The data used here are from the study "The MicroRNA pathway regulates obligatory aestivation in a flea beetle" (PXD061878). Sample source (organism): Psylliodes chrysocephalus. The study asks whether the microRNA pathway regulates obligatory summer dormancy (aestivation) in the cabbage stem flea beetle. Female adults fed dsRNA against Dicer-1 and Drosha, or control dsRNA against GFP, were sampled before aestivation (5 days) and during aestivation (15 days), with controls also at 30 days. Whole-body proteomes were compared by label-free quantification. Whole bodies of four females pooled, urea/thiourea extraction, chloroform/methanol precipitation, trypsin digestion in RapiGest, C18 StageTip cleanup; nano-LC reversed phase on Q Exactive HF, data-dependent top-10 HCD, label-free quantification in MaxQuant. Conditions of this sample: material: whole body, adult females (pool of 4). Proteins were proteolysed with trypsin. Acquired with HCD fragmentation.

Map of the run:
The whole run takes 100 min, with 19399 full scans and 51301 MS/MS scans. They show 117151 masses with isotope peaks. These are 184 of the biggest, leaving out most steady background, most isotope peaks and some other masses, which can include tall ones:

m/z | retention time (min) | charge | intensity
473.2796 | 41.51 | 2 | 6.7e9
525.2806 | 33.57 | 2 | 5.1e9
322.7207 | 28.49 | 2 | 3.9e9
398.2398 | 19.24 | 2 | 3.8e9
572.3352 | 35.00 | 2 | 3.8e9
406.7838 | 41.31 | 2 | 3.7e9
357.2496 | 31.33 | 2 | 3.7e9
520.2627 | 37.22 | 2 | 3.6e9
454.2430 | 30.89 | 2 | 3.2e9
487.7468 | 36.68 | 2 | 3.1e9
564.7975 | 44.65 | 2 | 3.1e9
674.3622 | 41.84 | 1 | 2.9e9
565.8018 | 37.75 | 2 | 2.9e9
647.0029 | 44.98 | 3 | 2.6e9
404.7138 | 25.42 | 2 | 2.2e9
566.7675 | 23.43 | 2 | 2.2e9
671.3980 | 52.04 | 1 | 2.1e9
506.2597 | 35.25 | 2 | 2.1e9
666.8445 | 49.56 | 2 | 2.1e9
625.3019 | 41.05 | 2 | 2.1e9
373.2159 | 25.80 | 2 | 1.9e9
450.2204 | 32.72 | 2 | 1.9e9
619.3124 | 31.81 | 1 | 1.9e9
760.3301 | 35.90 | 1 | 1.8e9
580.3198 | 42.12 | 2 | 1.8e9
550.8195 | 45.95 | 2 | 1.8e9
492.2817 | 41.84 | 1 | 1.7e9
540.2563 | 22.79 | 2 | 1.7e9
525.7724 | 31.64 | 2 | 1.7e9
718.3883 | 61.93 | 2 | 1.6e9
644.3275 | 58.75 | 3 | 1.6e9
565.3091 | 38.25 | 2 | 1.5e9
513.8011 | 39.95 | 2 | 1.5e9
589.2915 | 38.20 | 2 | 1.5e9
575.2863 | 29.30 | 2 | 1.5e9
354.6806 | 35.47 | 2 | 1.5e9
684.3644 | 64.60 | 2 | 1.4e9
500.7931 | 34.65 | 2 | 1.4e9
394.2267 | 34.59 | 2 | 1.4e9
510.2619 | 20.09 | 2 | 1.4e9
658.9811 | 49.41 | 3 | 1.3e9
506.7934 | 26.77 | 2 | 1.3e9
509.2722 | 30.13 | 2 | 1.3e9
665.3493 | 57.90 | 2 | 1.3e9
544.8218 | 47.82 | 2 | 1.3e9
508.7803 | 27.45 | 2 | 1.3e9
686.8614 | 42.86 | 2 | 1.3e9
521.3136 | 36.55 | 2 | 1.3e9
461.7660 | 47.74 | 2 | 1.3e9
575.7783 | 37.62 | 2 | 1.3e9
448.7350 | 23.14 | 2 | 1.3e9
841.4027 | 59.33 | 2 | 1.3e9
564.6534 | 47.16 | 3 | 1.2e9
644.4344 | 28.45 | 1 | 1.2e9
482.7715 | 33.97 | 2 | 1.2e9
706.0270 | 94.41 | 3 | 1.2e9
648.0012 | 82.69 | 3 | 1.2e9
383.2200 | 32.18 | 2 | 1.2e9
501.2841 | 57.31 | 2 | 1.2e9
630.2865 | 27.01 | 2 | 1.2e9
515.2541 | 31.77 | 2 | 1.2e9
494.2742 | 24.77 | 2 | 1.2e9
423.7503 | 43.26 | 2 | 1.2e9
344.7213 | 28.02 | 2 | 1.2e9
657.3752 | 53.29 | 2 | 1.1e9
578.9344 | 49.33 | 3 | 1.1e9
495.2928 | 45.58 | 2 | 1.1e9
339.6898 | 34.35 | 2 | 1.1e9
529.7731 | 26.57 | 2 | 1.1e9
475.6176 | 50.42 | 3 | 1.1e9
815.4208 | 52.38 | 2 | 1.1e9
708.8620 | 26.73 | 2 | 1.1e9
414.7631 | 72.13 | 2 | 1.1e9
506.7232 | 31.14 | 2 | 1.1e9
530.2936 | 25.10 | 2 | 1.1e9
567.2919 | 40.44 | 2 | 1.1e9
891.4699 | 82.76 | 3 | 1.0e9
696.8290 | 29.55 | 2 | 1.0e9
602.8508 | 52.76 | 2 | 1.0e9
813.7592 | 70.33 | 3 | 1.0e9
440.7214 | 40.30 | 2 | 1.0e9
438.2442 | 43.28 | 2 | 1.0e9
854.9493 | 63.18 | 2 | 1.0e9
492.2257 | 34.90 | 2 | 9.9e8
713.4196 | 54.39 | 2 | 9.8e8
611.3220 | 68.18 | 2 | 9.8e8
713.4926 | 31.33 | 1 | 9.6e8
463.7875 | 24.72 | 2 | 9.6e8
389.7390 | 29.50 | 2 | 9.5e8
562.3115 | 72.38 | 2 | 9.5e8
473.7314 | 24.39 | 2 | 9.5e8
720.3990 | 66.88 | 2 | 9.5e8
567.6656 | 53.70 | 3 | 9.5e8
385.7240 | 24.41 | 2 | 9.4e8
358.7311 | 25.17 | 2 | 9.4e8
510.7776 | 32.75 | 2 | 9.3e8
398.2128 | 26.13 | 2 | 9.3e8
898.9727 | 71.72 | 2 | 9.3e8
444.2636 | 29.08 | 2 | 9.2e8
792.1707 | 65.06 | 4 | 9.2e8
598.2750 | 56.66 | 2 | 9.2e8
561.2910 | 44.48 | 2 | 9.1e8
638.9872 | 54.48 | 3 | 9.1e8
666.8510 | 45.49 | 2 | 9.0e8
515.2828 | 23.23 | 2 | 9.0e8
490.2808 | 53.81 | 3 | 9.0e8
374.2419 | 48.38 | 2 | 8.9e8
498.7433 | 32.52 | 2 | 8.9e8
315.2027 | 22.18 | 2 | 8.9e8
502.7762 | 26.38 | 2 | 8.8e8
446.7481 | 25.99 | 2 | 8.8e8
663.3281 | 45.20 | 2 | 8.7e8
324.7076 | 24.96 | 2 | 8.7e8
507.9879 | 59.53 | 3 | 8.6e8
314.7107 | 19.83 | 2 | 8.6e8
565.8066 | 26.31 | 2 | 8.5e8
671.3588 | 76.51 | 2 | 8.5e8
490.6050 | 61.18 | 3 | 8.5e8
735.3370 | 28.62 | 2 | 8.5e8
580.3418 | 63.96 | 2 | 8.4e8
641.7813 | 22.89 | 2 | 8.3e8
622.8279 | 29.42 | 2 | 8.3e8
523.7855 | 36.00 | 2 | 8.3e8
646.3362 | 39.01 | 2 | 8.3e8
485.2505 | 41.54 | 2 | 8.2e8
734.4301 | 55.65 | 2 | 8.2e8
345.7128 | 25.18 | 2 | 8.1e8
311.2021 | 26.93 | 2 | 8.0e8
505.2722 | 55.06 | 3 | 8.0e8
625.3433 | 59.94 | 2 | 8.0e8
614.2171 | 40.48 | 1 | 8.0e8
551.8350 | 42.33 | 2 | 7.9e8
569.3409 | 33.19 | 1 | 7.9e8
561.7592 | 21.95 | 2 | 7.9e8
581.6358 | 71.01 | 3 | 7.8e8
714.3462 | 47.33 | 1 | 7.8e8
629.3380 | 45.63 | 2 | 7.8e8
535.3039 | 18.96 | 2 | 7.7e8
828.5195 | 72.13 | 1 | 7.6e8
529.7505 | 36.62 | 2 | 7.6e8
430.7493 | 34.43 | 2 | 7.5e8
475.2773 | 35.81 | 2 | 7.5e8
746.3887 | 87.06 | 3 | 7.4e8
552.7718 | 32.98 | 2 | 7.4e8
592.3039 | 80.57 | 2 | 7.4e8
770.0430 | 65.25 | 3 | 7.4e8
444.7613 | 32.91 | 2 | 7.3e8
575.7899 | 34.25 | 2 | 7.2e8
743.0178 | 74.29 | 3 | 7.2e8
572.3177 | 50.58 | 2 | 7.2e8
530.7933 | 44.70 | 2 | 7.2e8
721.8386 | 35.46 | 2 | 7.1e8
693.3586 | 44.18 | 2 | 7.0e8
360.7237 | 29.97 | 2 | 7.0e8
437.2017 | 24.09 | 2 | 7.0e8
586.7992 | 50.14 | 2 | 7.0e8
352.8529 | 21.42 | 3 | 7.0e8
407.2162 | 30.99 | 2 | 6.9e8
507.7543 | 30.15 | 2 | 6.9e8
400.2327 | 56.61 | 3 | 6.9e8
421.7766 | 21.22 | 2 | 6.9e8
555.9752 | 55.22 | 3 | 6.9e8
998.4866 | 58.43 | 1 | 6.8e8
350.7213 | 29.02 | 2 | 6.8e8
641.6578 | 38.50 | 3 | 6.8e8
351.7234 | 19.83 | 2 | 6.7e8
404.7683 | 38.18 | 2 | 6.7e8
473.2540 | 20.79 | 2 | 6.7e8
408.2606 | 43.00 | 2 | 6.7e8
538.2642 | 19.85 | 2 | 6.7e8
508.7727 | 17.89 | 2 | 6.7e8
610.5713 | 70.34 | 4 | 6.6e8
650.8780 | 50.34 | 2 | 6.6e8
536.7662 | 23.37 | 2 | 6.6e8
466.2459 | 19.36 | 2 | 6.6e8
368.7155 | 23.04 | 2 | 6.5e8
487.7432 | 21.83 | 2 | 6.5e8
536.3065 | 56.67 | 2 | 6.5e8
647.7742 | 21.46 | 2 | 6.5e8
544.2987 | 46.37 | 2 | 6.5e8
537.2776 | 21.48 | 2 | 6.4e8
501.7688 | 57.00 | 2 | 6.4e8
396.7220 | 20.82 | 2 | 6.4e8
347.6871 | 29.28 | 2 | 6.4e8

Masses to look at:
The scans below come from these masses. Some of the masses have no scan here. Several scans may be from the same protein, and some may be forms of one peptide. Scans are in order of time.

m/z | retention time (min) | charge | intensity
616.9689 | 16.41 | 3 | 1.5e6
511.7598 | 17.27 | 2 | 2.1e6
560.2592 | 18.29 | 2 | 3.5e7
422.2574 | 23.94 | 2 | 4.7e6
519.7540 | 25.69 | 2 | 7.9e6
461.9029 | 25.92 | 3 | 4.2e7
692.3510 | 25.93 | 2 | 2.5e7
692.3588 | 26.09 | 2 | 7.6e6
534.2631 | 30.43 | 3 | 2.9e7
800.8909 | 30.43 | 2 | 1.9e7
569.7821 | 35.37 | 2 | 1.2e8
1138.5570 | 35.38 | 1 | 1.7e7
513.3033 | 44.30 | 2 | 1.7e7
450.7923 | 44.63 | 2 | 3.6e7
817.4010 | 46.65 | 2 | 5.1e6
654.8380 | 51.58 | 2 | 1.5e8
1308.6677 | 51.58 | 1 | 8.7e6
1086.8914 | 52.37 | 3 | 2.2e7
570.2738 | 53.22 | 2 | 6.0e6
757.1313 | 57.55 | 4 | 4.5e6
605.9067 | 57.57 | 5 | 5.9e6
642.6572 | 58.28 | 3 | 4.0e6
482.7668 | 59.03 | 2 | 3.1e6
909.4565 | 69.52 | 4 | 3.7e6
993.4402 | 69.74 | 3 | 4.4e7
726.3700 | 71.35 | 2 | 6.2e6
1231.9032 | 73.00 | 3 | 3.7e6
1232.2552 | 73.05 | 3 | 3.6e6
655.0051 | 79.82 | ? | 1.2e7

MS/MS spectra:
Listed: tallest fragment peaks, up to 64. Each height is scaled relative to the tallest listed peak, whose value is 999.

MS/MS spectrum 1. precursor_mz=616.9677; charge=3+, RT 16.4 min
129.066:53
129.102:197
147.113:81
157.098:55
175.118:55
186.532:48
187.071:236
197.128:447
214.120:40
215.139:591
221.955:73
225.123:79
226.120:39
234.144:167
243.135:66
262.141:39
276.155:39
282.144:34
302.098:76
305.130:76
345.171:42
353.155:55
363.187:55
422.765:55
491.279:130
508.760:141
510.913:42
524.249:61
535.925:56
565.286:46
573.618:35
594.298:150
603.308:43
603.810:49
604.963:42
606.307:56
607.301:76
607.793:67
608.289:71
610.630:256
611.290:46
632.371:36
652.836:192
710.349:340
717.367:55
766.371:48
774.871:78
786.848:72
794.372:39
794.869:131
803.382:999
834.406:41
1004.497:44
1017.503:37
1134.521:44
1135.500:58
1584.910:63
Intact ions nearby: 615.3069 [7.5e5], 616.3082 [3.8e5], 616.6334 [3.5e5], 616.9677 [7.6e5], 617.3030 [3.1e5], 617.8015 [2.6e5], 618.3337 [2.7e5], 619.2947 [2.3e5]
Assignment: EIGEDVENKEVDKESK at M+1
P(correct): 0.99
Alternatives: none
Protein: SH3 domain-binding glutamic acid-rich protein (PSYICH_LOCUS3795, A0A9P0CPU9)
Assigned peaks:
* 129.102 = y1-H2O
* 147.113 = y1
* 187.071 = internal GE
* 215.139 = a2
* 225.123 = b2-H2O
* 234.144 = y2
* 243.135 = b2
* 282.144 = b3-H2O
* 302.098 = internal GED
* 363.187 = y3
* 491.279 = y4
* 535.925 = y14(3+)
* 573.618 = y15(3+)
* 594.298 = y10-H2O(2+)
* 603.308 = y10(2+)
* 603.810 = y10(2+) M+1
* 606.307 = y5
* 610.630 = precursor-H2O(3+)
* 652.836 = y11(2+)
* 710.349 = y12(2+)
* 774.871 = y13(2+)
* 794.372 = y14-H2O(2+)
* 794.869 = y14-NH3(2+)
* 803.382 = y14(2+)

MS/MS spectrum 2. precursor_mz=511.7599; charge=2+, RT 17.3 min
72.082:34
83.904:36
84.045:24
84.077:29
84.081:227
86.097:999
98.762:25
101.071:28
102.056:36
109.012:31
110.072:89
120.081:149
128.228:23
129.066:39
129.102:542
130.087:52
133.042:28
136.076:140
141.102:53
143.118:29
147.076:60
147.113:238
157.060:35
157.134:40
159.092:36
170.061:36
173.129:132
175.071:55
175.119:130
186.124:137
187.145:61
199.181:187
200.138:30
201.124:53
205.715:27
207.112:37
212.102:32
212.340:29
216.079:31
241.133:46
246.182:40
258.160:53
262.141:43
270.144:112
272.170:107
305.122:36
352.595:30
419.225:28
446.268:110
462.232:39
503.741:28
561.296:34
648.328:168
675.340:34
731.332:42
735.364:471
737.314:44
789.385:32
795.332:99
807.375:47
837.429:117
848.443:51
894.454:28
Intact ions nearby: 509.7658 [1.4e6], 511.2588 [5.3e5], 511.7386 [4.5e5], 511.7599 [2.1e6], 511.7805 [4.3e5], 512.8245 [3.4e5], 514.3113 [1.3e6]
Assignment: SSISSDGTLR
P(correct): 0.95
Alternatives: none
Protein: Tensin (PSYICH_LOCUS6103, A0A9P0CUZ5)
Assigned peaks:
* 86.097 = immonium L/I
* 147.076 = a2
* 157.060 = b2-H2O
* 175.071 = b2
* 175.119 = y1
* 270.144 = b3-H2O
* 446.268 = y4
* 561.296 = y5
* 648.328 = y6
* 735.364 = y7
* 848.443 = y8

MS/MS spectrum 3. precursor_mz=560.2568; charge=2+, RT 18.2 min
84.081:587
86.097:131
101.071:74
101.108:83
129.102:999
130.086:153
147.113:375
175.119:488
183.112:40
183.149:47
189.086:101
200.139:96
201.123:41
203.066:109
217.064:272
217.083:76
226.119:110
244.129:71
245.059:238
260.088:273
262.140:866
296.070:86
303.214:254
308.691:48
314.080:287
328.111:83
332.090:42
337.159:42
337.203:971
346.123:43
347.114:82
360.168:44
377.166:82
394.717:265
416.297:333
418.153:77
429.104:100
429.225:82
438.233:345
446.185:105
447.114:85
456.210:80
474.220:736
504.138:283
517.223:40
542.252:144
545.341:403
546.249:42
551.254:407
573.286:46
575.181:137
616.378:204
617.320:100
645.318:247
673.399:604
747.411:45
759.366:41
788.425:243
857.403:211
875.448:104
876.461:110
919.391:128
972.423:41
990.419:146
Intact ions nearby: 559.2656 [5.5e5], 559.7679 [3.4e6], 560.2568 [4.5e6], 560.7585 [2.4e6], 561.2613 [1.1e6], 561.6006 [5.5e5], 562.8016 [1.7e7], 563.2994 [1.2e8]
Assignment: C(pyrocam)TSDGAELKR
P(correct): 0.75
Alternatives: something else (confidence 0.25)
Protein: Uncharacterized protein (PSYICH_LOCUS5071, A0A9P0CP93), if the peptide is right
Assigned peaks:
* 84.081 = immonium K-NH3
* 86.097 = immonium L/I
* 101.108 = immonium K
* 175.119 = y1
* 189.086 = internal TS
* 203.066 = internal SD
* 217.064 = a2
* 245.059 = b2
* 260.088 = internal SDG
* 303.214 = y2
* 308.691 = y5(2+)
* 314.080 = b3-H2O
* 332.090 = b3
* 337.203 = y6(2+)
* 394.717 = y7(2+)
* 416.297 = y3
* 429.104 = b4-H2O
* 429.225 = y8-H2O(2+)
* 438.233 = y8(2+)
* 447.114 = b4
* 504.138 = b5
* 545.341 = y4
* 551.254 = precursor-H2O(2+)
* 575.181 = b6
* 616.378 = y5
* 673.399 = y6
* 788.425 = y7
* 875.448 = y8

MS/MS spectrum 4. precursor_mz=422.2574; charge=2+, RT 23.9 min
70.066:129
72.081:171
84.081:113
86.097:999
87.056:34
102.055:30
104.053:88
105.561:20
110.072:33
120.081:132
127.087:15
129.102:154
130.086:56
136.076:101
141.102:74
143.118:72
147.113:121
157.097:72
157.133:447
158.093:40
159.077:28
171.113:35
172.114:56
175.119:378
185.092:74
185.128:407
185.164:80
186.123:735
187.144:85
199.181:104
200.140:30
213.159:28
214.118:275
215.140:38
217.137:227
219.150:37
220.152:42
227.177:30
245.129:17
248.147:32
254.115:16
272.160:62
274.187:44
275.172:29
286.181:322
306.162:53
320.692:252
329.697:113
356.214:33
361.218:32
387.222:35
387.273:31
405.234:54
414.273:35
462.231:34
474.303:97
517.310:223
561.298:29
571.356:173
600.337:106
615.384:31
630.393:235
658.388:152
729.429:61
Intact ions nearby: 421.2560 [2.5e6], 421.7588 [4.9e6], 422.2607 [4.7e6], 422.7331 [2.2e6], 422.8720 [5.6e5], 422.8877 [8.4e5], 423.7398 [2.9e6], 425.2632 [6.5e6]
Assignment: LASPSLVR at M+1
P(correct): 0.90
Alternatives: none
Protein: Tensin (PSYICH_LOCUS6103, A0A9P0CUZ5)
Assigned peaks:
* 70.066 = immonium P
* 72.081 = immonium V
* 86.097 = immonium L/I
* 157.097 = internal SP-CO
* 157.133 = a2
* 158.093 = y1-NH3
* 159.077 = internal AS
* 175.119 = y1
* 185.092 = internal SP
* 185.128 = b2
* 185.164 = internal LV-CO
* 213.159 = internal LV
* 272.160 = b3
* 274.187 = y2
* 286.181 = y5(2+)
* 320.692 = y6-H2O(2+)
* 329.697 = y6(2+)
* 356.214 = y7-H2O(2+)
* 387.273 = y3
* 474.303 = y4
* 571.356 = y5
* 658.388 = y6
* 729.429 = y7

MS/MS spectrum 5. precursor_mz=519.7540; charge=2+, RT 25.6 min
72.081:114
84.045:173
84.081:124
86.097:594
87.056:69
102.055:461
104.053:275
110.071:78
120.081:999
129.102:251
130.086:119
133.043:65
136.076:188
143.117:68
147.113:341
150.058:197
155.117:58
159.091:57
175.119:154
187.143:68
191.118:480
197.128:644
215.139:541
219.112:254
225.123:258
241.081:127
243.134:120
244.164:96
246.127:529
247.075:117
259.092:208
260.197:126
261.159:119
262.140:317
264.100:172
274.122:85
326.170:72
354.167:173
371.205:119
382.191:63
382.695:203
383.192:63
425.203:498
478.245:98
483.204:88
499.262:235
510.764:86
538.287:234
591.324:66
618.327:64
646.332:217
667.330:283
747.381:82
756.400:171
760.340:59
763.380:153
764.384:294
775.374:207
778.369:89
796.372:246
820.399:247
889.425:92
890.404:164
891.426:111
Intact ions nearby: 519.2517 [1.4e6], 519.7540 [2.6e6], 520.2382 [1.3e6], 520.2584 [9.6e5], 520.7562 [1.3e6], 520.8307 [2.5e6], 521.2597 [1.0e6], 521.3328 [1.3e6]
Assignment: ELEEIYDK
P(correct): 0.99
Alternatives: none
Protein: Uncharacterized protein (PSYICH_LOCUS5071, A0A9P0CP93)
Assigned peaks:
* 84.045 = immonium E-H2O
* 84.081 = immonium K-NH3
* 86.097 = immonium L/I
* 102.055 = a1
* 129.102 = y1-H2O
* 130.086 = y1-NH3
* 136.076 = immonium Y
* 147.113 = y1
* 215.139 = a2
* 225.123 = b2-H2O
* 243.134 = b2
* 262.140 = y2
* 354.167 = b3-H2O
* 425.203 = y3
* 483.204 = b4-H2O
* 538.287 = y4
* 667.330 = y5
* 778.369 = y6-H2O
* 796.372 = y6
Likely co-fragmented peptide: RVDQFENM, 2+, precursor 519.74. Ions: y1 150.058, y2 264.100, b3 371.205, b4 499.262, b5 646.332, b6 775.374

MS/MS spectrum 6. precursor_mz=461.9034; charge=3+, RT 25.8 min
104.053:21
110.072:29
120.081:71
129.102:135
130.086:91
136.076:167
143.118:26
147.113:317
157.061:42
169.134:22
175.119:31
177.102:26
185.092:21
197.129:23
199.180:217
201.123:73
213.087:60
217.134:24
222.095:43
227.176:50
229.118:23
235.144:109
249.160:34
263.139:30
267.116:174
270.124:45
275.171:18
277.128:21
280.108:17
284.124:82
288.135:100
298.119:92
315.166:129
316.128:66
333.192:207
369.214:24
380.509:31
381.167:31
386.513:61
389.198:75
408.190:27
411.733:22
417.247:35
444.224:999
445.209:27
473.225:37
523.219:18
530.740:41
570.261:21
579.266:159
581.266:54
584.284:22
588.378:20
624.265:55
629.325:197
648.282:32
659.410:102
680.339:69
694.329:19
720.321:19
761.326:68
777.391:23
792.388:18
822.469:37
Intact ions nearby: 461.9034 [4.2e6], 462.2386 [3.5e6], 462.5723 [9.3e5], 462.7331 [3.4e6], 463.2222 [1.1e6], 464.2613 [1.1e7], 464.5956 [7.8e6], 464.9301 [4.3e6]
Assignment: LLPDALHTDC(cam)TK
P(correct): 0.99
Alternatives: none
Protein: Uncharacterized protein (PSYICH_LOCUS5071, A0A9P0CP93)
Assigned peaks:
* 110.072 = immonium H
* 129.102 = y1-H2O
* 130.086 = y1-NH3
* 147.113 = y1
* 199.180 = a2
* 227.176 = b2
* 284.124 = internal PDA
* 381.167 = y6(2+)
* 386.513 = y10(3+)
* 408.190 = y3
* 473.225 = y8(2+)
* 523.219 = y4
* 530.740 = y9(2+)
* 570.261 = y10-H2O(2+)
* 579.266 = y10(2+)
* 624.265 = y5
* 761.326 = y6

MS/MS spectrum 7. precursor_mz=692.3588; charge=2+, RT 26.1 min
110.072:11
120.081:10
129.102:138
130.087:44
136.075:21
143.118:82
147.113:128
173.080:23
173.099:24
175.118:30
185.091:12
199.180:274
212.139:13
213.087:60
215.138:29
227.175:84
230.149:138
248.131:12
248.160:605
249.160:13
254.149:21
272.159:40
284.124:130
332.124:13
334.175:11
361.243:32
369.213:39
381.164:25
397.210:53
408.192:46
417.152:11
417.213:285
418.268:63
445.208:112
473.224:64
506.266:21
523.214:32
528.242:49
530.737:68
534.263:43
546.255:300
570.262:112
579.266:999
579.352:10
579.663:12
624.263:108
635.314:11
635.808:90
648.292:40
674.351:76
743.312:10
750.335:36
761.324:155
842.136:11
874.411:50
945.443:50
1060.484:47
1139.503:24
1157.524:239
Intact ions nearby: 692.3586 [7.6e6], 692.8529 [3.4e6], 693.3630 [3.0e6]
The same neutral mass as scan 6, at another charge and at about the same time. The peaks in common include scan 6's y3, y4, y5, y6, y6(2+), y8(2+), y9(2+) and y10(2+).
Assignment: LLPDALHTDC(cam)TK
P(correct): 0.90
Alternatives: none
Protein: Uncharacterized protein (PSYICH_LOCUS5071, A0A9P0CP93)
Assigned peaks:
* 110.072 = immonium H
* 129.102 = y1-H2O
* 130.087 = y1-NH3
* 147.113 = y1
* 185.091 = internal PD-CO
* 199.180 = a2
* 213.087 = internal PD
* 227.175 = b2
* 230.149 = y2-H2O
* 248.160 = y2
* 284.124 = internal PDA
* 381.164 = y6(2+)
* 397.210 = internal LPDA
* 408.192 = y3
* 473.224 = y8(2+)
* 523.214 = y4
* 530.737 = y9(2+)
* 534.263 = internal PDALH
* 570.262 = y10-H2O(2+)
* 579.266 = y10(2+)
* 624.263 = y5
* 635.314 = internal PDALHT
* 635.808 = y11(2+)
* 743.312 = y6-H2O
* 761.324 = y6
* 874.411 = y7
* 945.443 = y8
* 1060.484 = y9
* 1139.503 = y10-H2O
* 1157.524 = y10

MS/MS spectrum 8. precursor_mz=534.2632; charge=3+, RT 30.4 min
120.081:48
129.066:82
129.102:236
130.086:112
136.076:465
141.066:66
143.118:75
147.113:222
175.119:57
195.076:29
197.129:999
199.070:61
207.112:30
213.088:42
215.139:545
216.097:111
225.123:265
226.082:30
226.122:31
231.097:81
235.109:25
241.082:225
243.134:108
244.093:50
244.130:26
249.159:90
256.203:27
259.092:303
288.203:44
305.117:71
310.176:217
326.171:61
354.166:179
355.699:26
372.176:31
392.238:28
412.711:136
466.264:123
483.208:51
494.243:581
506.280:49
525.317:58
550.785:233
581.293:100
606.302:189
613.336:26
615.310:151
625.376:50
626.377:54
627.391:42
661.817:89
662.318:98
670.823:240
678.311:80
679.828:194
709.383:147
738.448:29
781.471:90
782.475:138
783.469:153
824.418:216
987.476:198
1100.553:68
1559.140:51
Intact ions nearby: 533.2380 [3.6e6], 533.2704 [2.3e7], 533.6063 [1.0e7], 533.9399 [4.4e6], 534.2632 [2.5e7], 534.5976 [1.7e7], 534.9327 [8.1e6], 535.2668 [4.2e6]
Against scan 5, this peptide measures about 562.27 Da heavier. Recurring here: scan 5's b2 and y1. Moved by the same mass: that scan's y2 to 824.418 (y7 here), y3 to 987.476 (y8 here), y4 to 1100.553 (y9 here).
Assignment: ELEEIYDKDGVYK
P(correct): 0.99
Alternatives: none
Protein: Uncharacterized protein (PSYICH_LOCUS5071, A0A9P0CP93)
Assigned peaks:
* 129.102 = y1-H2O
* 130.086 = y1-NH3
* 136.076 = immonium Y
* 147.113 = y1
* 215.139 = a2
* 225.123 = b2-H2O
* 231.097 = internal EE-CO
* 241.082 = internal EE-H2O
* 243.134 = b2
* 244.130 = internal DK
* 259.092 = internal EE
* 310.176 = y2
* 354.166 = b3-H2O
* 372.176 = b3
* 412.711 = y7(2+)
* 466.264 = y4
* 483.208 = b4-H2O
* 494.243 = y8(2+)
* 550.785 = y9(2+)
* 581.293 = y5
* 606.302 = y10-H2O(2+)
* 615.310 = y10(2+)
* 670.823 = y11-H2O(2+)
* 679.828 = y11(2+)
* 709.383 = y6
* 824.418 = y7
* 987.476 = y8
* 1100.553 = y9

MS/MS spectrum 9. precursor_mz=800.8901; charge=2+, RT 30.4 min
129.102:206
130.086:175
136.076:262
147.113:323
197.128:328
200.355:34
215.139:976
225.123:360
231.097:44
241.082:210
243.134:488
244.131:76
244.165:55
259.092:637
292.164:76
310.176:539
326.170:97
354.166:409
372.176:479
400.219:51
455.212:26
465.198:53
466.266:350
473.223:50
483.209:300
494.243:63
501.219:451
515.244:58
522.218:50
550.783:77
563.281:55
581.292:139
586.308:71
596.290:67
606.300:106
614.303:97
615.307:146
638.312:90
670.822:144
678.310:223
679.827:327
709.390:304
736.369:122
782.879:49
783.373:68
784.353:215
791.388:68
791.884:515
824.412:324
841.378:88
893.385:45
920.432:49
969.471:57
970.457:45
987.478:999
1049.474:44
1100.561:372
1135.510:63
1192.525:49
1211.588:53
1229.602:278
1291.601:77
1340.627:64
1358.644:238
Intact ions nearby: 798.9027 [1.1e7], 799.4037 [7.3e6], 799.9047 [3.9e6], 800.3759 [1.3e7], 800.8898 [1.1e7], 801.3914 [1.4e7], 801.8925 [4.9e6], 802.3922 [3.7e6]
Same neutral mass as scan 8, at another charge and at about the same time. Shared peaks include that scan's y6, y7, y8, y8(2+), y9, y9(2+), y10(2+) and y11(2+).
Assignment: ELEEIYDKDGVYK
P(correct): 0.99
Alternatives: none
Protein: Uncharacterized protein (PSYICH_LOCUS5071, A0A9P0CP93)
Assigned peaks:
* 129.102 = y1-H2O
* 130.086 = y1-NH3
* 136.076 = immonium Y
* 147.113 = y1
* 215.139 = a2
* 225.123 = b2-H2O
* 231.097 = internal EE-CO
* 241.082 = internal EE-H2O
* 243.134 = b2
* 244.131 = internal DK
* 259.092 = internal EE
* 292.164 = y2-H2O
* 310.176 = y2
* 354.166 = b3-H2O
* 372.176 = b3
* 400.219 = internal KDGV
* 466.266 = y4
* 473.223 = a4
* 483.209 = b4-H2O
* 494.243 = y8(2+)
* 501.219 = b4
* 522.218 = internal YDKD
* 550.783 = y9(2+)
* 563.281 = y5-H2O
* 581.292 = y5
* 586.308 = a5
* 596.290 = b5-H2O
* 606.300 = y10-H2O(2+)
* 614.303 = b5
* 615.307 = y10(2+)
* 670.822 = y11-H2O(2+)
* 679.827 = y11(2+)
* 709.390 = y6
* 736.369 = y12(2+)
* 791.884 = precursor-H2O(2+)
* 824.412 = y7
* 969.471 = y8-H2O
* 970.457 = y8-NH3
* 987.478 = y8
* 1100.561 = y9
* 1135.510 = b9
* 1192.525 = b10
* 1211.588 = y10-H2O
* 1229.602 = y10
* 1291.601 = b11
* 1340.627 = y11-H2O
* 1358.644 = y11

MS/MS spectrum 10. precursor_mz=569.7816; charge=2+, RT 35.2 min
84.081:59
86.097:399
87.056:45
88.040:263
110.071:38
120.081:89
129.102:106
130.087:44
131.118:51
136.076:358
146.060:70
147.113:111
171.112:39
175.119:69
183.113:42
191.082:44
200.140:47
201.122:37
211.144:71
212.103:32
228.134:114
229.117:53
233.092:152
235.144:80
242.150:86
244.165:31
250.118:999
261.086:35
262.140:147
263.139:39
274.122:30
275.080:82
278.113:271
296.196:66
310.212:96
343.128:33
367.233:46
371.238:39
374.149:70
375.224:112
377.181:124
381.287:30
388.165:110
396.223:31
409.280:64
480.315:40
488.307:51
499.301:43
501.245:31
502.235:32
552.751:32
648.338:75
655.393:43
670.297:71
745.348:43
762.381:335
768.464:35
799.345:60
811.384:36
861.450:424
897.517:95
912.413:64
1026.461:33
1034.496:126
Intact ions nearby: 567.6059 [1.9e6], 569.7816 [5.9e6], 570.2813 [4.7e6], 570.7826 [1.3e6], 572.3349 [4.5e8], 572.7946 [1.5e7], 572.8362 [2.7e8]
Assignment: NYVNC(cam)LLDK
P(correct): 0.99
Alternatives: none
Protein: Uncharacterized protein (PSYICH_LOCUS5071, A0A9P0CP93)
Assigned peaks:
* 84.081 = immonium K-NH3
* 86.097 = immonium L/I
* 87.056 = a1
* 88.040 = immonium D
* 129.102 = y1-H2O
* 130.087 = y1-NH3
* 136.076 = immonium Y
* 147.113 = y1
* 201.122 = internal LD-CO
* 229.117 = internal LD
* 235.144 = internal YV-CO
* 250.118 = a2
* 261.086 = b2-NH3
* 262.140 = y2
* 263.139 = internal YV
* 274.122 = internal C(cam)L
* 275.080 = internal NC(cam)
* 278.113 = b2
* 374.149 = internal VNC(cam)
* 375.224 = y3
* 377.181 = b3
* 388.165 = internal NC(cam)L
* 488.307 = y4
* 501.245 = internal NC(cam)LL
* 502.235 = internal C(cam)LLD
* 648.338 = y5
* 745.348 = y6-NH3
* 762.381 = y6
* 861.450 = y7

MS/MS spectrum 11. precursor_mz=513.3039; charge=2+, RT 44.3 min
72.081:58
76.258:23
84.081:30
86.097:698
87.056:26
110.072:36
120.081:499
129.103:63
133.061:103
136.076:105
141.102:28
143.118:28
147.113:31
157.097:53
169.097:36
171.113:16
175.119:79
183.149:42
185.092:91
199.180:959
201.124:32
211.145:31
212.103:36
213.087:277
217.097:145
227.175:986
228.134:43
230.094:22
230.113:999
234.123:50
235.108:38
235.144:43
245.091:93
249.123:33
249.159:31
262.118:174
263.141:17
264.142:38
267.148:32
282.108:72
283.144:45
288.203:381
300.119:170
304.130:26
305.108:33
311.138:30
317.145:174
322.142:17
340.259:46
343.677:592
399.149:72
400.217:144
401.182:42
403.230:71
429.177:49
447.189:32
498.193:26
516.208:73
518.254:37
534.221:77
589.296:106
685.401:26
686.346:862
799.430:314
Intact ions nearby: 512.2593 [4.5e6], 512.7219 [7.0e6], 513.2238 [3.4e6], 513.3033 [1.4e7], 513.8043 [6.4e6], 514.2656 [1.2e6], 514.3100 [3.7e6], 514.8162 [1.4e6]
Assignment: LILPADDLR
P(correct): 0.99
Alternatives: none
Protein: Tensin (PSYICH_LOCUS6103, A0A9P0CUZ5)
Assigned peaks:
* 86.097 = immonium L/I
* 141.102 = internal PA-CO
* 169.097 = internal PA
* 175.119 = y1
* 183.149 = internal LP-CO
* 199.180 = a2
* 211.145 = internal LP
* 227.175 = b2
* 288.203 = y2
* 340.259 = b3
* 343.677 = y6(2+)
* 399.149 = internal PADD
* 400.217 = y7(2+)
* 403.230 = y3
* 518.254 = y4
* 589.296 = y5
* 686.346 = y6
* 799.430 = y7

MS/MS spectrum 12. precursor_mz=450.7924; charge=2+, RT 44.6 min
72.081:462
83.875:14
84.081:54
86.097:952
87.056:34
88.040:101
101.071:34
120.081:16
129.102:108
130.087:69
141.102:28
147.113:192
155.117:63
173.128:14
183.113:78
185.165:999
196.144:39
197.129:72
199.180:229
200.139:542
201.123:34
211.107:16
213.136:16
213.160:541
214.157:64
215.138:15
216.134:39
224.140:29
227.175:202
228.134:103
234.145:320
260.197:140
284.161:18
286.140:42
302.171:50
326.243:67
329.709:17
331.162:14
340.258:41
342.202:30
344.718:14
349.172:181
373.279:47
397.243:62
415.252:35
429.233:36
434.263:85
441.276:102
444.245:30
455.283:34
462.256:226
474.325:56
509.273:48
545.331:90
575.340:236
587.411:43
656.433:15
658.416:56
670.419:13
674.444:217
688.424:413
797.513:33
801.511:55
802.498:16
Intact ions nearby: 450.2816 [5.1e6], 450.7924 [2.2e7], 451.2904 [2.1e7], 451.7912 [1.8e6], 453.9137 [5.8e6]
Assignment: VLLILDSK
P(correct): 0.99
Alternatives: none
Protein: SH3 domain-binding glutamic acid-rich protein (PSYICH_LOCUS3795, A0A9P0CPU9)
Assigned peaks:
* 72.081 = immonium V
* 84.081 = immonium K-NH3
* 86.097 = immonium L/I
* 88.040 = immonium D
* 129.102 = y1-H2O
* 130.087 = y1-NH3
* 147.113 = y1
* 185.165 = a2
* 199.180 = internal LL-CO
* 213.160 = b2
* 216.134 = y2-H2O
* 227.175 = internal LL
* 234.145 = y2
* 326.243 = b3
* 331.162 = y3-H2O
* 340.258 = internal LLI
* 342.202 = internal ILD
* 344.718 = y6(2+)
* 349.172 = y3
* 429.233 = internal ILDS
* 444.245 = y4-H2O
* 455.283 = internal LILD
* 462.256 = y4
* 575.340 = y5
* 670.419 = y6-H2O
* 688.424 = y6
* 801.511 = y7

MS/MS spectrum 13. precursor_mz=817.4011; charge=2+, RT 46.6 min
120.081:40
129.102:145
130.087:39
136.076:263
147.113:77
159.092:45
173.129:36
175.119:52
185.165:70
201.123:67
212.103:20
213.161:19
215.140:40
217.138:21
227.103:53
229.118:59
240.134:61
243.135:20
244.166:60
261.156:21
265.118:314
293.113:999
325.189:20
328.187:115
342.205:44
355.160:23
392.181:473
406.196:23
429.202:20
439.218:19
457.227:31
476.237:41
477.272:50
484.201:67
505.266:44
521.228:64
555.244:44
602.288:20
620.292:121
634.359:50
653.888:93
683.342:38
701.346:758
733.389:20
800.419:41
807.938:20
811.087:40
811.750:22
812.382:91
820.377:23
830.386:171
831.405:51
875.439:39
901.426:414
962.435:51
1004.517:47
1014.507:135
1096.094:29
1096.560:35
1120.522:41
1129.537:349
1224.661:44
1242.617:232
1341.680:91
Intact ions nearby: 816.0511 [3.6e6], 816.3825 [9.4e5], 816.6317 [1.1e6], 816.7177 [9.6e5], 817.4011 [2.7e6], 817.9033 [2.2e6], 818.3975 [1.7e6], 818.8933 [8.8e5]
Assignment: YEVIDIAEPGAEEAK
P(correct): 0.99
Alternatives: none
Protein: SH3 domain-binding glutamic acid-rich protein (PSYICH_LOCUS3795, A0A9P0CPU9)
Assigned peaks:
* 129.102 = y1-H2O
* 130.087 = y1-NH3
* 136.076 = immonium Y
* 147.113 = y1
* 185.165 = internal VI-CO
* 201.123 = y2-NH3
* 213.161 = internal VI
* 227.103 = internal EP
* 229.118 = internal EV
* 265.118 = a2
* 293.113 = b2
* 328.187 = internal VID
* 355.160 = internal AEPG
* 392.181 = b3
* 457.227 = internal EVID
* 476.237 = y4
* 477.272 = a4
* 484.201 = internal PGAEE
* 505.266 = b4
* 555.244 = internal PGAEEA
* 602.288 = b5-H2O
* 620.292 = b5
* 683.342 = y7-H2O
* 701.346 = y7
* 812.382 = y8-H2O
* 830.386 = y8
* 901.426 = y9
* 1014.507 = y10
* 1129.537 = y11
* 1242.617 = y12
* 1341.680 = y13

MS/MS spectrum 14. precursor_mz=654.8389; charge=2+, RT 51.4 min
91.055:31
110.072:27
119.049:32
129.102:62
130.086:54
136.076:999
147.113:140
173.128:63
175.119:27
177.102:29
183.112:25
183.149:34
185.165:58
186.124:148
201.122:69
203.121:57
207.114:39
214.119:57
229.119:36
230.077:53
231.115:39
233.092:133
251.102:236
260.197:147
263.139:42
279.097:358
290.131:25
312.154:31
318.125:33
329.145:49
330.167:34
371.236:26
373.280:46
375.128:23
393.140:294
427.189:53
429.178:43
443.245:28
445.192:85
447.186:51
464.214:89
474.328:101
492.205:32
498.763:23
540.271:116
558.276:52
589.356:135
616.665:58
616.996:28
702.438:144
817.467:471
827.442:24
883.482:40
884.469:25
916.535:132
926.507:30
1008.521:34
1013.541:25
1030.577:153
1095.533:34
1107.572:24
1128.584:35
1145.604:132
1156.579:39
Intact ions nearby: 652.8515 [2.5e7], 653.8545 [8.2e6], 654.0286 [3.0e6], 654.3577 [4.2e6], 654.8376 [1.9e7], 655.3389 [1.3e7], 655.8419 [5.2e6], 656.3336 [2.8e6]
Assignment: YDNVDIDTIIK
P(correct): 0.99
Alternatives: none
Protein: Uncharacterized protein (PSYICH_LOCUS5071, A0A9P0CP93)
Assigned peaks:
* 129.102 = y1-H2O
* 130.086 = y1-NH3
* 136.076 = immonium Y
* 147.113 = y1
* 186.124 = internal NV-CO
* 201.122 = internal DI-CO
* 214.119 = internal NV
* 229.119 = internal DI
* 230.077 = internal DN
* 251.102 = a2
* 260.197 = y2
* 279.097 = b2
* 312.154 = internal IDT-H2O
* 329.145 = internal DNV
* 330.167 = internal IDT
* 373.280 = y3
* 375.128 = b3-H2O
* 393.140 = b3
* 445.192 = internal DIDT
* 464.214 = a4
* 474.328 = y4
* 492.205 = b4
* 589.356 = y5
* 702.438 = y6
* 817.467 = y7
* 916.535 = y8
* 1030.577 = y9
* 1128.584 = y10-NH3
* 1145.604 = y10

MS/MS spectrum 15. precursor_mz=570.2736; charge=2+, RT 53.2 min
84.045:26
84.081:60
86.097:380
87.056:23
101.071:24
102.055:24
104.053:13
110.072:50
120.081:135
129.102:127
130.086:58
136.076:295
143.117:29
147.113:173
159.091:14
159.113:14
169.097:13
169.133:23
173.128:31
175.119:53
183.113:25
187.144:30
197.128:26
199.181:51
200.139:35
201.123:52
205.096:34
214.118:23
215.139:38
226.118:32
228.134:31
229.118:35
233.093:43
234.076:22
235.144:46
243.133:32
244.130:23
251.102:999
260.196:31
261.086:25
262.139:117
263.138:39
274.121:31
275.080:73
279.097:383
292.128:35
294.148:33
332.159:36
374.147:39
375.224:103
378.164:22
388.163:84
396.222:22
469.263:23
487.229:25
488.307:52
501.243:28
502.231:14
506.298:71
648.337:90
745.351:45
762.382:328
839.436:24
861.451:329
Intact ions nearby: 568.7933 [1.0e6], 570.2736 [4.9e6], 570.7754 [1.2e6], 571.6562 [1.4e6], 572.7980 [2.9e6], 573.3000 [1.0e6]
Relative to scan 10, the neutral mass is about 0.98 Da heavier. The peaks in common include scan 10's y1, y2, y3, y4, y5, y6 and y7. Shifted by that mass: scan 10's b2 to 279.097, b3 to 378.164.
Assignment: N(deam)YVNC(cam)LLDK
P(correct): 0.98
Alternatives: none
Protein: Uncharacterized protein (PSYICH_LOCUS5071, A0A9P0CP93)
Assigned peaks:
* 84.081 = immonium K-NH3
* 86.097 = immonium L/I
* 87.056 = immonium N
* 129.102 = y1-H2O
* 130.086 = y1-NH3
* 136.076 = immonium Y
* 147.113 = y1
* 201.123 = internal LD-CO
* 214.118 = internal VN
* 229.118 = internal LD
* 235.144 = internal YV-CO
* 244.130 = y2-H2O
* 251.102 = a2
* 261.086 = b2-H2O
* 262.139 = y2
* 263.138 = internal YV
* 274.121 = internal C(cam)L
* 275.080 = internal NC(cam)
* 279.097 = b2
* 374.147 = internal VNC(cam)
* 375.224 = y3
* 378.164 = b3
* 388.163 = internal NC(cam)L
* 488.307 = y4
* 502.231 = internal C(cam)LLD
* 648.337 = y5
* 745.351 = y6-NH3
* 762.382 = y6
* 861.451 = y7

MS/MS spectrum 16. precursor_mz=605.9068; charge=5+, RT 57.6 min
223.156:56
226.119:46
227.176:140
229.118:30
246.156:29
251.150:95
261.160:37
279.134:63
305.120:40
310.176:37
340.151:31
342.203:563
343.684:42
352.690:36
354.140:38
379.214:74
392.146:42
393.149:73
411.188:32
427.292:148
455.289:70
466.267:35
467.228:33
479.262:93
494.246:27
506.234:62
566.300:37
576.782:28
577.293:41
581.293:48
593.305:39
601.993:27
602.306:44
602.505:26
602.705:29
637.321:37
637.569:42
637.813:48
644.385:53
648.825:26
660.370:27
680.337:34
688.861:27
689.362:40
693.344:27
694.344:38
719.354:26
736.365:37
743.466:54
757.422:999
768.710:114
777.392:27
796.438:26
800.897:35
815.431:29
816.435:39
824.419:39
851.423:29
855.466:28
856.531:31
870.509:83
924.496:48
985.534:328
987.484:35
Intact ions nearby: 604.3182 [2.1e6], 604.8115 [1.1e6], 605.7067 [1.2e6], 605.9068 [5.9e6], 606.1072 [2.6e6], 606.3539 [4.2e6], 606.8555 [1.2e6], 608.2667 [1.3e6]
Assignment: HLIDNKPEWYKELEEIYDKDGVYK at M+1
P(correct): 0.99
Alternatives: none
Protein: Uncharacterized protein (PSYICH_LOCUS5071, A0A9P0CP93)
Assigned peaks:
* 223.156 = a2
* 251.150 = b2
* 310.176 = y2
* 352.690 = b6-NH3(2+)
* 466.267 = y4
* 479.262 = b4
* 494.246 = y8(2+)
* 581.293 = y5
* 593.305 = b5
* 602.306 = precursor-NH3(5+)
* 602.505 = precursor-NH3(5+) M+1
* 602.705 = precursor-NH3(5+) M+2
* 648.825 = b10(2+)
* 693.344 = y16(3+)
* 736.365 = y12(2+)
* 768.710 = y18(3+)
* 777.392 = b12(2+)
* 800.897 = y13(2+)
* 824.419 = y7
* 987.484 = y8

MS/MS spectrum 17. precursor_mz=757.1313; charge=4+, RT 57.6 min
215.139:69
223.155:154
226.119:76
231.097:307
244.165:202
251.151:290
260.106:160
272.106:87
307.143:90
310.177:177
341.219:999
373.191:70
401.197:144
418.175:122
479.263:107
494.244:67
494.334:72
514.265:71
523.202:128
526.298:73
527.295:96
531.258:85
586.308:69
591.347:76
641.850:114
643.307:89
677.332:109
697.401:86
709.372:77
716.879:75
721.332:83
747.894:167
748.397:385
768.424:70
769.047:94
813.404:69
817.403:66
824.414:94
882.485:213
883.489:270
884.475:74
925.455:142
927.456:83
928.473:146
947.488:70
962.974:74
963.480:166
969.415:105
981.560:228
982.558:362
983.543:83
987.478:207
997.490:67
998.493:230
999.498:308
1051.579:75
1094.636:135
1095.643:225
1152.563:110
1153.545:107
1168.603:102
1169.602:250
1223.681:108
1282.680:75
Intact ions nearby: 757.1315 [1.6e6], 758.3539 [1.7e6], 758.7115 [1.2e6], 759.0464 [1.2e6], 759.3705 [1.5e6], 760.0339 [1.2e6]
Assignment: HLIDNKPEWYKELEEIYDKDGVYK at M+1
P(correct): 0.90
Alternatives: none
Protein: Uncharacterized protein (PSYICH_LOCUS5071, A0A9P0CP93)
Assigned peaks:
* 223.155 = a2
* 251.151 = b2
* 310.177 = y2
* 479.263 = b4
* 494.244 = y8(2+)
* 824.414 = y7
* 925.455 = y22(3+)
* 947.488 = b8
* 962.974 = b15(2+)
* 963.480 = b15(2+) M+1
* 987.478 = y8
* 1152.563 = y18(2+)

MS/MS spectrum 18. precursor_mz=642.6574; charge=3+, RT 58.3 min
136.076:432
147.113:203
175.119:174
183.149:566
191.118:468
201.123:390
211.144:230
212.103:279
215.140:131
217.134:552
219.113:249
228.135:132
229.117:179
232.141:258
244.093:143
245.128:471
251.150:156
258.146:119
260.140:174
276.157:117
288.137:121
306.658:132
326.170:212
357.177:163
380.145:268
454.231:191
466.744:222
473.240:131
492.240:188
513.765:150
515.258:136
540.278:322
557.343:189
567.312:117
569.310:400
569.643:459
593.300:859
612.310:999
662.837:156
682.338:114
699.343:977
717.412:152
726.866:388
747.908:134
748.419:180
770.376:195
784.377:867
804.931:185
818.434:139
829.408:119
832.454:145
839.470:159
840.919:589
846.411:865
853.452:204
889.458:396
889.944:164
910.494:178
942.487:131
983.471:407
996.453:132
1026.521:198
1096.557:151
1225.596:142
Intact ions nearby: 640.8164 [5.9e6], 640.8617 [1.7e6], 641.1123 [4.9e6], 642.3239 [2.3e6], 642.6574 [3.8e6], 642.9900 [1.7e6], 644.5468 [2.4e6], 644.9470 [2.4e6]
Assignment: FPLDGAVELHFSPGPEGR at M+1
P(correct): 0.99
Alternatives: none
Protein: Tensin (PSYICH_LOCUS6103, A0A9P0CUZ5)
Assigned peaks:
* 175.119 = y1
* 183.149 = internal PL-CO
* 201.123 = internal LD-CO
* 211.144 = internal PL
* 217.134 = a2
* 228.135 = internal GAV
* 229.117 = internal LD
* 232.141 = y2
* 244.093 = internal DGA
* 245.128 = b2
* 251.150 = internal LH
* 306.658 = y6(2+)
* 326.170 = internal PLD
* 357.177 = internal LDGA
* 454.231 = internal PLDGA
* 473.240 = b4
* 492.240 = y9(2+)
* 515.258 = y5
* 540.278 = b10(2+)
* 593.300 = y17(3+)
* 612.310 = y6
* 662.837 = y12(2+)
* 699.343 = y7
* 726.866 = y14(2+)
* 784.377 = y15(2+)
* 829.408 = b8
* 840.919 = y16(2+)
* 846.411 = y8
* 889.458 = y17(2+)
* 942.487 = b9
* 983.471 = y9
* 1096.557 = y10
* 1225.596 = y11

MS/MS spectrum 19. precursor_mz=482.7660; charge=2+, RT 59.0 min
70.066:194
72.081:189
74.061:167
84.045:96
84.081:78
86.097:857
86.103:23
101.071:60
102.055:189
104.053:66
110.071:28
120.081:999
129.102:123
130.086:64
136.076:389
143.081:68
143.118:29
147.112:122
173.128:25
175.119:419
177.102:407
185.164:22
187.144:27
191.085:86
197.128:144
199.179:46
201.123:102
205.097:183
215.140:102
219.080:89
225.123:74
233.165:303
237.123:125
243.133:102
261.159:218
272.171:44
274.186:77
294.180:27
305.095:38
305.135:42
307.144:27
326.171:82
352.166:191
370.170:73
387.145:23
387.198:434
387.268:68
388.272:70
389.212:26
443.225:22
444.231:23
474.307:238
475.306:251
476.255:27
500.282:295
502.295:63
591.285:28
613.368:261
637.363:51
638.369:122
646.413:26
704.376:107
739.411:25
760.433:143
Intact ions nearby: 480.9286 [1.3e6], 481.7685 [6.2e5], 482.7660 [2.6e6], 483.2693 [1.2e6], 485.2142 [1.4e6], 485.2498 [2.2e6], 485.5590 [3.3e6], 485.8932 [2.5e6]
Assignment: GFFLIPDR
P(correct): 0.98
Alternatives: none
Protein: Cilia- and flagella-associated protein 57 (PSYICH_LOCUS2724, A0A9P0CKT5)
Assigned peaks:
* 70.066 = immonium P
* 86.097 = immonium L/I
* 120.081 = immonium F
* 175.119 = y1
* 177.102 = a2
* 205.097 = b2
* 233.165 = internal FL-CO
* 261.159 = internal FL
* 326.171 = internal IPD
* 352.166 = b3
* 370.170 = y3-NH3
* 387.198 = y3
* 500.282 = y4
* 613.368 = y5
* 760.433 = y6

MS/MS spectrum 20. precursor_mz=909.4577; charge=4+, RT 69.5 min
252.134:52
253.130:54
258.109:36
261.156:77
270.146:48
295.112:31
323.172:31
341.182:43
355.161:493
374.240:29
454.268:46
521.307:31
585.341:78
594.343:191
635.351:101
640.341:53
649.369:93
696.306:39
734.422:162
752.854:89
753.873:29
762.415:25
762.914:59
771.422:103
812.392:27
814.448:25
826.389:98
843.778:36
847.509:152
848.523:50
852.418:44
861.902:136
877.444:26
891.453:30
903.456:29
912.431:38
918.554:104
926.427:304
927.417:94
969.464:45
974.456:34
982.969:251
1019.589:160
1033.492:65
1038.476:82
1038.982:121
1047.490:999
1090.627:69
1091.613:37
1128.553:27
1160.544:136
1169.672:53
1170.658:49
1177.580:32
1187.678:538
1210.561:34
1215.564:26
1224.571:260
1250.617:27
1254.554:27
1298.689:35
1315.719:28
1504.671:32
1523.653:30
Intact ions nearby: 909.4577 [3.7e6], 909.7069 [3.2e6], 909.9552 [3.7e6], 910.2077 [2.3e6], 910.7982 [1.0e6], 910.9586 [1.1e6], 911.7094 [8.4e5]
Assignment: KPNVSNPDNQC(cam)HLFAELEPEQPATAIVNFLNK
P(correct): 0.99
Alternatives: none
Protein: Tensin (PSYICH_LOCUS6103, A0A9P0CUZ5)
Assigned peaks:
* 252.134 = internal PAT-H2O
* 258.109 = internal EQ
* 261.156 = y2
* 270.146 = internal PAT
* 323.172 = b3-NH3
* 341.182 = internal PATA
* 355.161 = internal PEQ
* 374.240 = y3
* 454.268 = internal PATAI
* 521.307 = y4
* 585.341 = y11-H2O(2+)
* 594.343 = y11(2+)
* 635.351 = y5
* 640.341 = b6
* 649.369 = y12-H2O(2+)
* 696.306 = b12(2+)
* 734.422 = y6
* 752.854 = b13(2+)
* 762.415 = y14-H2O(2+)
* 762.914 = y14-NH3(2+)
* 771.422 = y14(2+)
* 826.389 = b14(2+)
* 847.509 = y7
* 852.418 = b8
* 861.902 = b15(2+)
* 918.554 = y8
* 926.427 = b16(2+)
* 974.456 = b17-NH3(2+)
* 982.969 = b17(2+)
* 1019.589 = y9
* 1038.476 = b18-H2O(2+)
* 1038.982 = b18-NH3(2+)
* 1047.490 = b18(2+)
* 1090.627 = y10
* 1160.544 = b20(2+)
* 1169.672 = y11-H2O
* 1170.658 = y11-NH3
* 1187.678 = y11
* 1215.564 = b21-H2O(2+)
* 1224.571 = b21(2+)
* 1254.554 = b11

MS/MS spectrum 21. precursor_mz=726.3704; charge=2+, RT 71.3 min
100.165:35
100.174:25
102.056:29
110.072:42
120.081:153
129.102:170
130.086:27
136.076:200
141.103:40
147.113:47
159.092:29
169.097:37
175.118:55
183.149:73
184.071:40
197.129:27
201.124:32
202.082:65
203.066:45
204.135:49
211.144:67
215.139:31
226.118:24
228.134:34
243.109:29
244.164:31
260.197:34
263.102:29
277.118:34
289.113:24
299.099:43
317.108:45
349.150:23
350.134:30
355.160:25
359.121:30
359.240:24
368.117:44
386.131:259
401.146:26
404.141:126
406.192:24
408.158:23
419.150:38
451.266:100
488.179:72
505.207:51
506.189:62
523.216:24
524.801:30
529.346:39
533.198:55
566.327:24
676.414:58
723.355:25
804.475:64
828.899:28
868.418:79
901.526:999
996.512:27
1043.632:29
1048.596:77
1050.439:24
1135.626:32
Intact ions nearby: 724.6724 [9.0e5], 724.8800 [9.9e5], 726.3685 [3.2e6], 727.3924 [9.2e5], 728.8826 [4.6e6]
Assignment: DSNSFPGAFGLALR
P(correct): 0.99
Alternatives: none
Protein: Tensin (PSYICH_LOCUS6103, A0A9P0CUZ5)
Assigned peaks:
* 120.081 = immonium F
* 175.118 = y1
* 184.071 = internal SN-H2O
* 202.082 = internal SN
* 203.066 = b2
* 226.118 = internal PGA
* 289.113 = a3
* 299.099 = b3-H2O
* 317.108 = b3
* 349.150 = internal NSF
* 359.240 = y3
* 386.131 = b4-H2O
* 404.141 = b4
* 451.266 = y9(2+)
* 524.801 = y10(2+)
* 529.346 = y5
* 533.198 = b5-H2O
* 676.414 = y6
* 804.475 = y8
* 901.526 = y9
* 1048.596 = y10
* 1135.626 = y11

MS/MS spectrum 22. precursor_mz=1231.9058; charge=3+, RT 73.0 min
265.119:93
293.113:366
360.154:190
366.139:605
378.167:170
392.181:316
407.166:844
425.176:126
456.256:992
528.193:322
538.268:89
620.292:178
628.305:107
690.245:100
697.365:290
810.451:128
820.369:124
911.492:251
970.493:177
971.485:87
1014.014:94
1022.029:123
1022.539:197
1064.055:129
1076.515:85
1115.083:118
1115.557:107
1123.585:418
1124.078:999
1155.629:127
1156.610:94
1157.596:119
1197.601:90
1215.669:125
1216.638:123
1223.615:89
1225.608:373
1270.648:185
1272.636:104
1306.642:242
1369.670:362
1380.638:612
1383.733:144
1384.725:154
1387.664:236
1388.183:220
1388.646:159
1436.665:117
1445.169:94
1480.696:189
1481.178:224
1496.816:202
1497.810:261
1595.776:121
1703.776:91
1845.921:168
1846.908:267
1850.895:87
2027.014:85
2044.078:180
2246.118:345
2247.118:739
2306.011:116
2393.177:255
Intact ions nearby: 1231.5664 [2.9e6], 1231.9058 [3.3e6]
Assignment: YEVIDIAEPGAEEAKDFMQNNSTGLGATIGDPSPR at M+1
P(correct): 0.80
Alternatives: something else (confidence 0.20)
Protein: SH3 domain-binding glutamic acid-rich protein (PSYICH_LOCUS3795, A0A9P0CPU9), if the peptide is right
Assigned peaks:
* 265.119 = a2
* 293.113 = b2
* 360.154 = internal NSTG
* 392.181 = b3
* 456.256 = y4
* 620.292 = b5
* 628.305 = y6
* 970.493 = y10
* 1380.638 = y27(2+)
* 1436.665 = y28-NH3(2+)
* 1445.169 = y28(2+)
* 1480.696 = y29(2+)

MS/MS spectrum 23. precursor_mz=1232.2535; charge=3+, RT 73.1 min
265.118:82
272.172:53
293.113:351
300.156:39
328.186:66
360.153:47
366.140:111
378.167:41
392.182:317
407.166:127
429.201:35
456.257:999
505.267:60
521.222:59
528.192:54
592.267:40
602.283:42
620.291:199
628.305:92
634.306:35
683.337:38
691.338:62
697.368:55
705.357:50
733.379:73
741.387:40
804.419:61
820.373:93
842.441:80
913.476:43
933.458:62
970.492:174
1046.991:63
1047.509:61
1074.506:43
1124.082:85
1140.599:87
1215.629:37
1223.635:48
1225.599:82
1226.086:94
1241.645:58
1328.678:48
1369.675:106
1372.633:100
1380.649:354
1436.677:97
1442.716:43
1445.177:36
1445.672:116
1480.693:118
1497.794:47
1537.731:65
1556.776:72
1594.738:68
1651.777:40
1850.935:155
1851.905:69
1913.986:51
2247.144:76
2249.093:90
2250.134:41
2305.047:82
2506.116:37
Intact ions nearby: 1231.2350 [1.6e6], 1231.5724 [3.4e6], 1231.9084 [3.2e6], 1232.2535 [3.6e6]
Assignment: YEVIDIAEPGAEEAKDFMQNNSTGLGATIGDPSPR at M+2
P(correct): 0.99
Alternatives: none
Protein: SH3 domain-binding glutamic acid-rich protein (PSYICH_LOCUS3795, A0A9P0CPU9)
Assigned peaks:
* 265.118 = a2
* 272.172 = y2
* 293.113 = b2
* 300.156 = internal DIA
* 328.186 = internal VID
* 360.153 = internal NSTG
* 392.182 = b3
* 429.201 = internal DIAE
* 456.257 = y4
* 505.267 = b4
* 521.222 = internal FMQN
* 602.283 = b5-H2O
* 620.291 = b5
* 628.305 = y6
* 733.379 = b6
* 741.387 = y7
* 804.419 = b7
* 842.441 = y8
* 913.476 = y9
* 933.458 = b8
* 970.492 = y10
* 1140.599 = y12
* 1223.635 = y13-H2O
* 1225.599 = precursor-H2O(3+)
* 1241.645 = y13
* 1328.678 = y14
* 1380.649 = y27(2+)
* 1436.677 = y28-NH3(2+)
* 1442.716 = y15
* 1445.177 = y28(2+)
* 1445.672 = y28(2+) M+1
* 1480.693 = y29(2+)
* 1556.776 = y16
* 1594.738 = y31(2+)

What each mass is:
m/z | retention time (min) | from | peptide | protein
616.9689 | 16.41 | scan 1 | EIGEDVENKEVDKESK at M+1 | SH3 domain-binding glutamic acid-rich protein (A0A9P0CPU9)
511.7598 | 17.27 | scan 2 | SSISSDGTLR | Tensin (A0A9P0CUZ5)
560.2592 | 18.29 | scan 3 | C(pyrocam)TSDGAELKR (uncertain) | Uncharacterized protein (A0A9P0CP93), if the peptide is right
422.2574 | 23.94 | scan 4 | LASPSLVR at M+1 | Tensin (A0A9P0CUZ5)
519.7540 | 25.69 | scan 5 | ELEEIYDK | Uncharacterized protein (A0A9P0CP93)
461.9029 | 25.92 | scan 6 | LLPDALHTDC(cam)TK | Uncharacterized protein (A0A9P0CP93)
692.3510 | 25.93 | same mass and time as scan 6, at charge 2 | LLPDALHTDC(cam)TK | Uncharacterized protein (A0A9P0CP93)
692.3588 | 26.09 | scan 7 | LLPDALHTDC(cam)TK | Uncharacterized protein (A0A9P0CP93)
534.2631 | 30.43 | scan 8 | ELEEIYDKDGVYK | Uncharacterized protein (A0A9P0CP93)
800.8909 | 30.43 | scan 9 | ELEEIYDKDGVYK | Uncharacterized protein (A0A9P0CP93)
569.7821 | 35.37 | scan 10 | NYVNC(cam)LLDK | Uncharacterized protein (A0A9P0CP93)
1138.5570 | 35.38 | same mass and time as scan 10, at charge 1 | NYVNC(cam)LLDK | Uncharacterized protein (A0A9P0CP93)
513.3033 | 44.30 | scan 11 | LILPADDLR | Tensin (A0A9P0CUZ5)
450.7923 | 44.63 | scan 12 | VLLILDSK | SH3 domain-binding glutamic acid-rich protein (A0A9P0CPU9)
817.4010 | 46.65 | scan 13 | YEVIDIAEPGAEEAK | SH3 domain-binding glutamic acid-rich protein (A0A9P0CPU9)
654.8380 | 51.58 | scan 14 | YDNVDIDTIIK | Uncharacterized protein (A0A9P0CP93)
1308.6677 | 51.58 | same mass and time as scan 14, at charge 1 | YDNVDIDTIIK | Uncharacterized protein (A0A9P0CP93)
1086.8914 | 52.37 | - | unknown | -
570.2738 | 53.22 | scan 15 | N(deam)YVNC(cam)LLDK | Uncharacterized protein (A0A9P0CP93)
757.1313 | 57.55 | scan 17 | HLIDNKPEWYKELEEIYDKDGVYK at M+1 | Uncharacterized protein (A0A9P0CP93)
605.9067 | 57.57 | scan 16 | HLIDNKPEWYKELEEIYDKDGVYK at M+1 | Uncharacterized protein (A0A9P0CP93)
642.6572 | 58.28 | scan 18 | FPLDGAVELHFSPGPEGR at M+1 | Tensin (A0A9P0CUZ5)
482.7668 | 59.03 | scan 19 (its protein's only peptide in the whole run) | GFFLIPDR | Cilia- and flagella-associated protein 57 (A0A9P0CKT5) (rests on one peptide)
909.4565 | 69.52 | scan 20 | KPNVSNPDNQC(cam)HLFAELEPEQPATAIVNFLNK | Tensin (A0A9P0CUZ5)
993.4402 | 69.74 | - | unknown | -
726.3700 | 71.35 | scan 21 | DSNSFPGAFGLALR | Tensin (A0A9P0CUZ5)
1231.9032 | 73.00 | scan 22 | YEVIDIAEPGAEEAKDFMQNNSTGLGATIGDPSPR at M+1 (uncertain) | SH3 domain-binding glutamic acid-rich protein (A0A9P0CPU9), if the peptide is right
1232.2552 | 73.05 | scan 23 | YEVIDIAEPGAEEAKDFMQNNSTGLGATIGDPSPR at M+2 | SH3 domain-binding glutamic acid-rich protein (A0A9P0CPU9)
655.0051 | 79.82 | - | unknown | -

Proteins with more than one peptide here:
- Scans 1, 12, 13 and 23: 4 peptides of SH3 domain-binding glutamic acid-rich protein (PSYICH_LOCUS3795, A0A9P0CPU9). These scans cover residues 23-30, 34-68 and 200-215 of its 257 residues. Scan 22 may belong here too.
- Scans 2, 4, 11, 18, 20 and 21: 6 peptides of Tensin (PSYICH_LOCUS6103, A0A9P0CUZ5). These scans cover residues 447-464, 648-655, 690-699, 1244-1257, 1320-1328 and 1449-1480 of its 1492 residues.
- Scans 5, 6, 7, 8, 9, 10, 14, 15, 16 and 17: 6 peptides of Uncharacterized protein (PSYICH_LOCUS5071, A0A9P0CP93). These scans cover residues 26-36, 43-51, 64-75 and 90-113 of its 125 residues. Scan 3 may belong here too.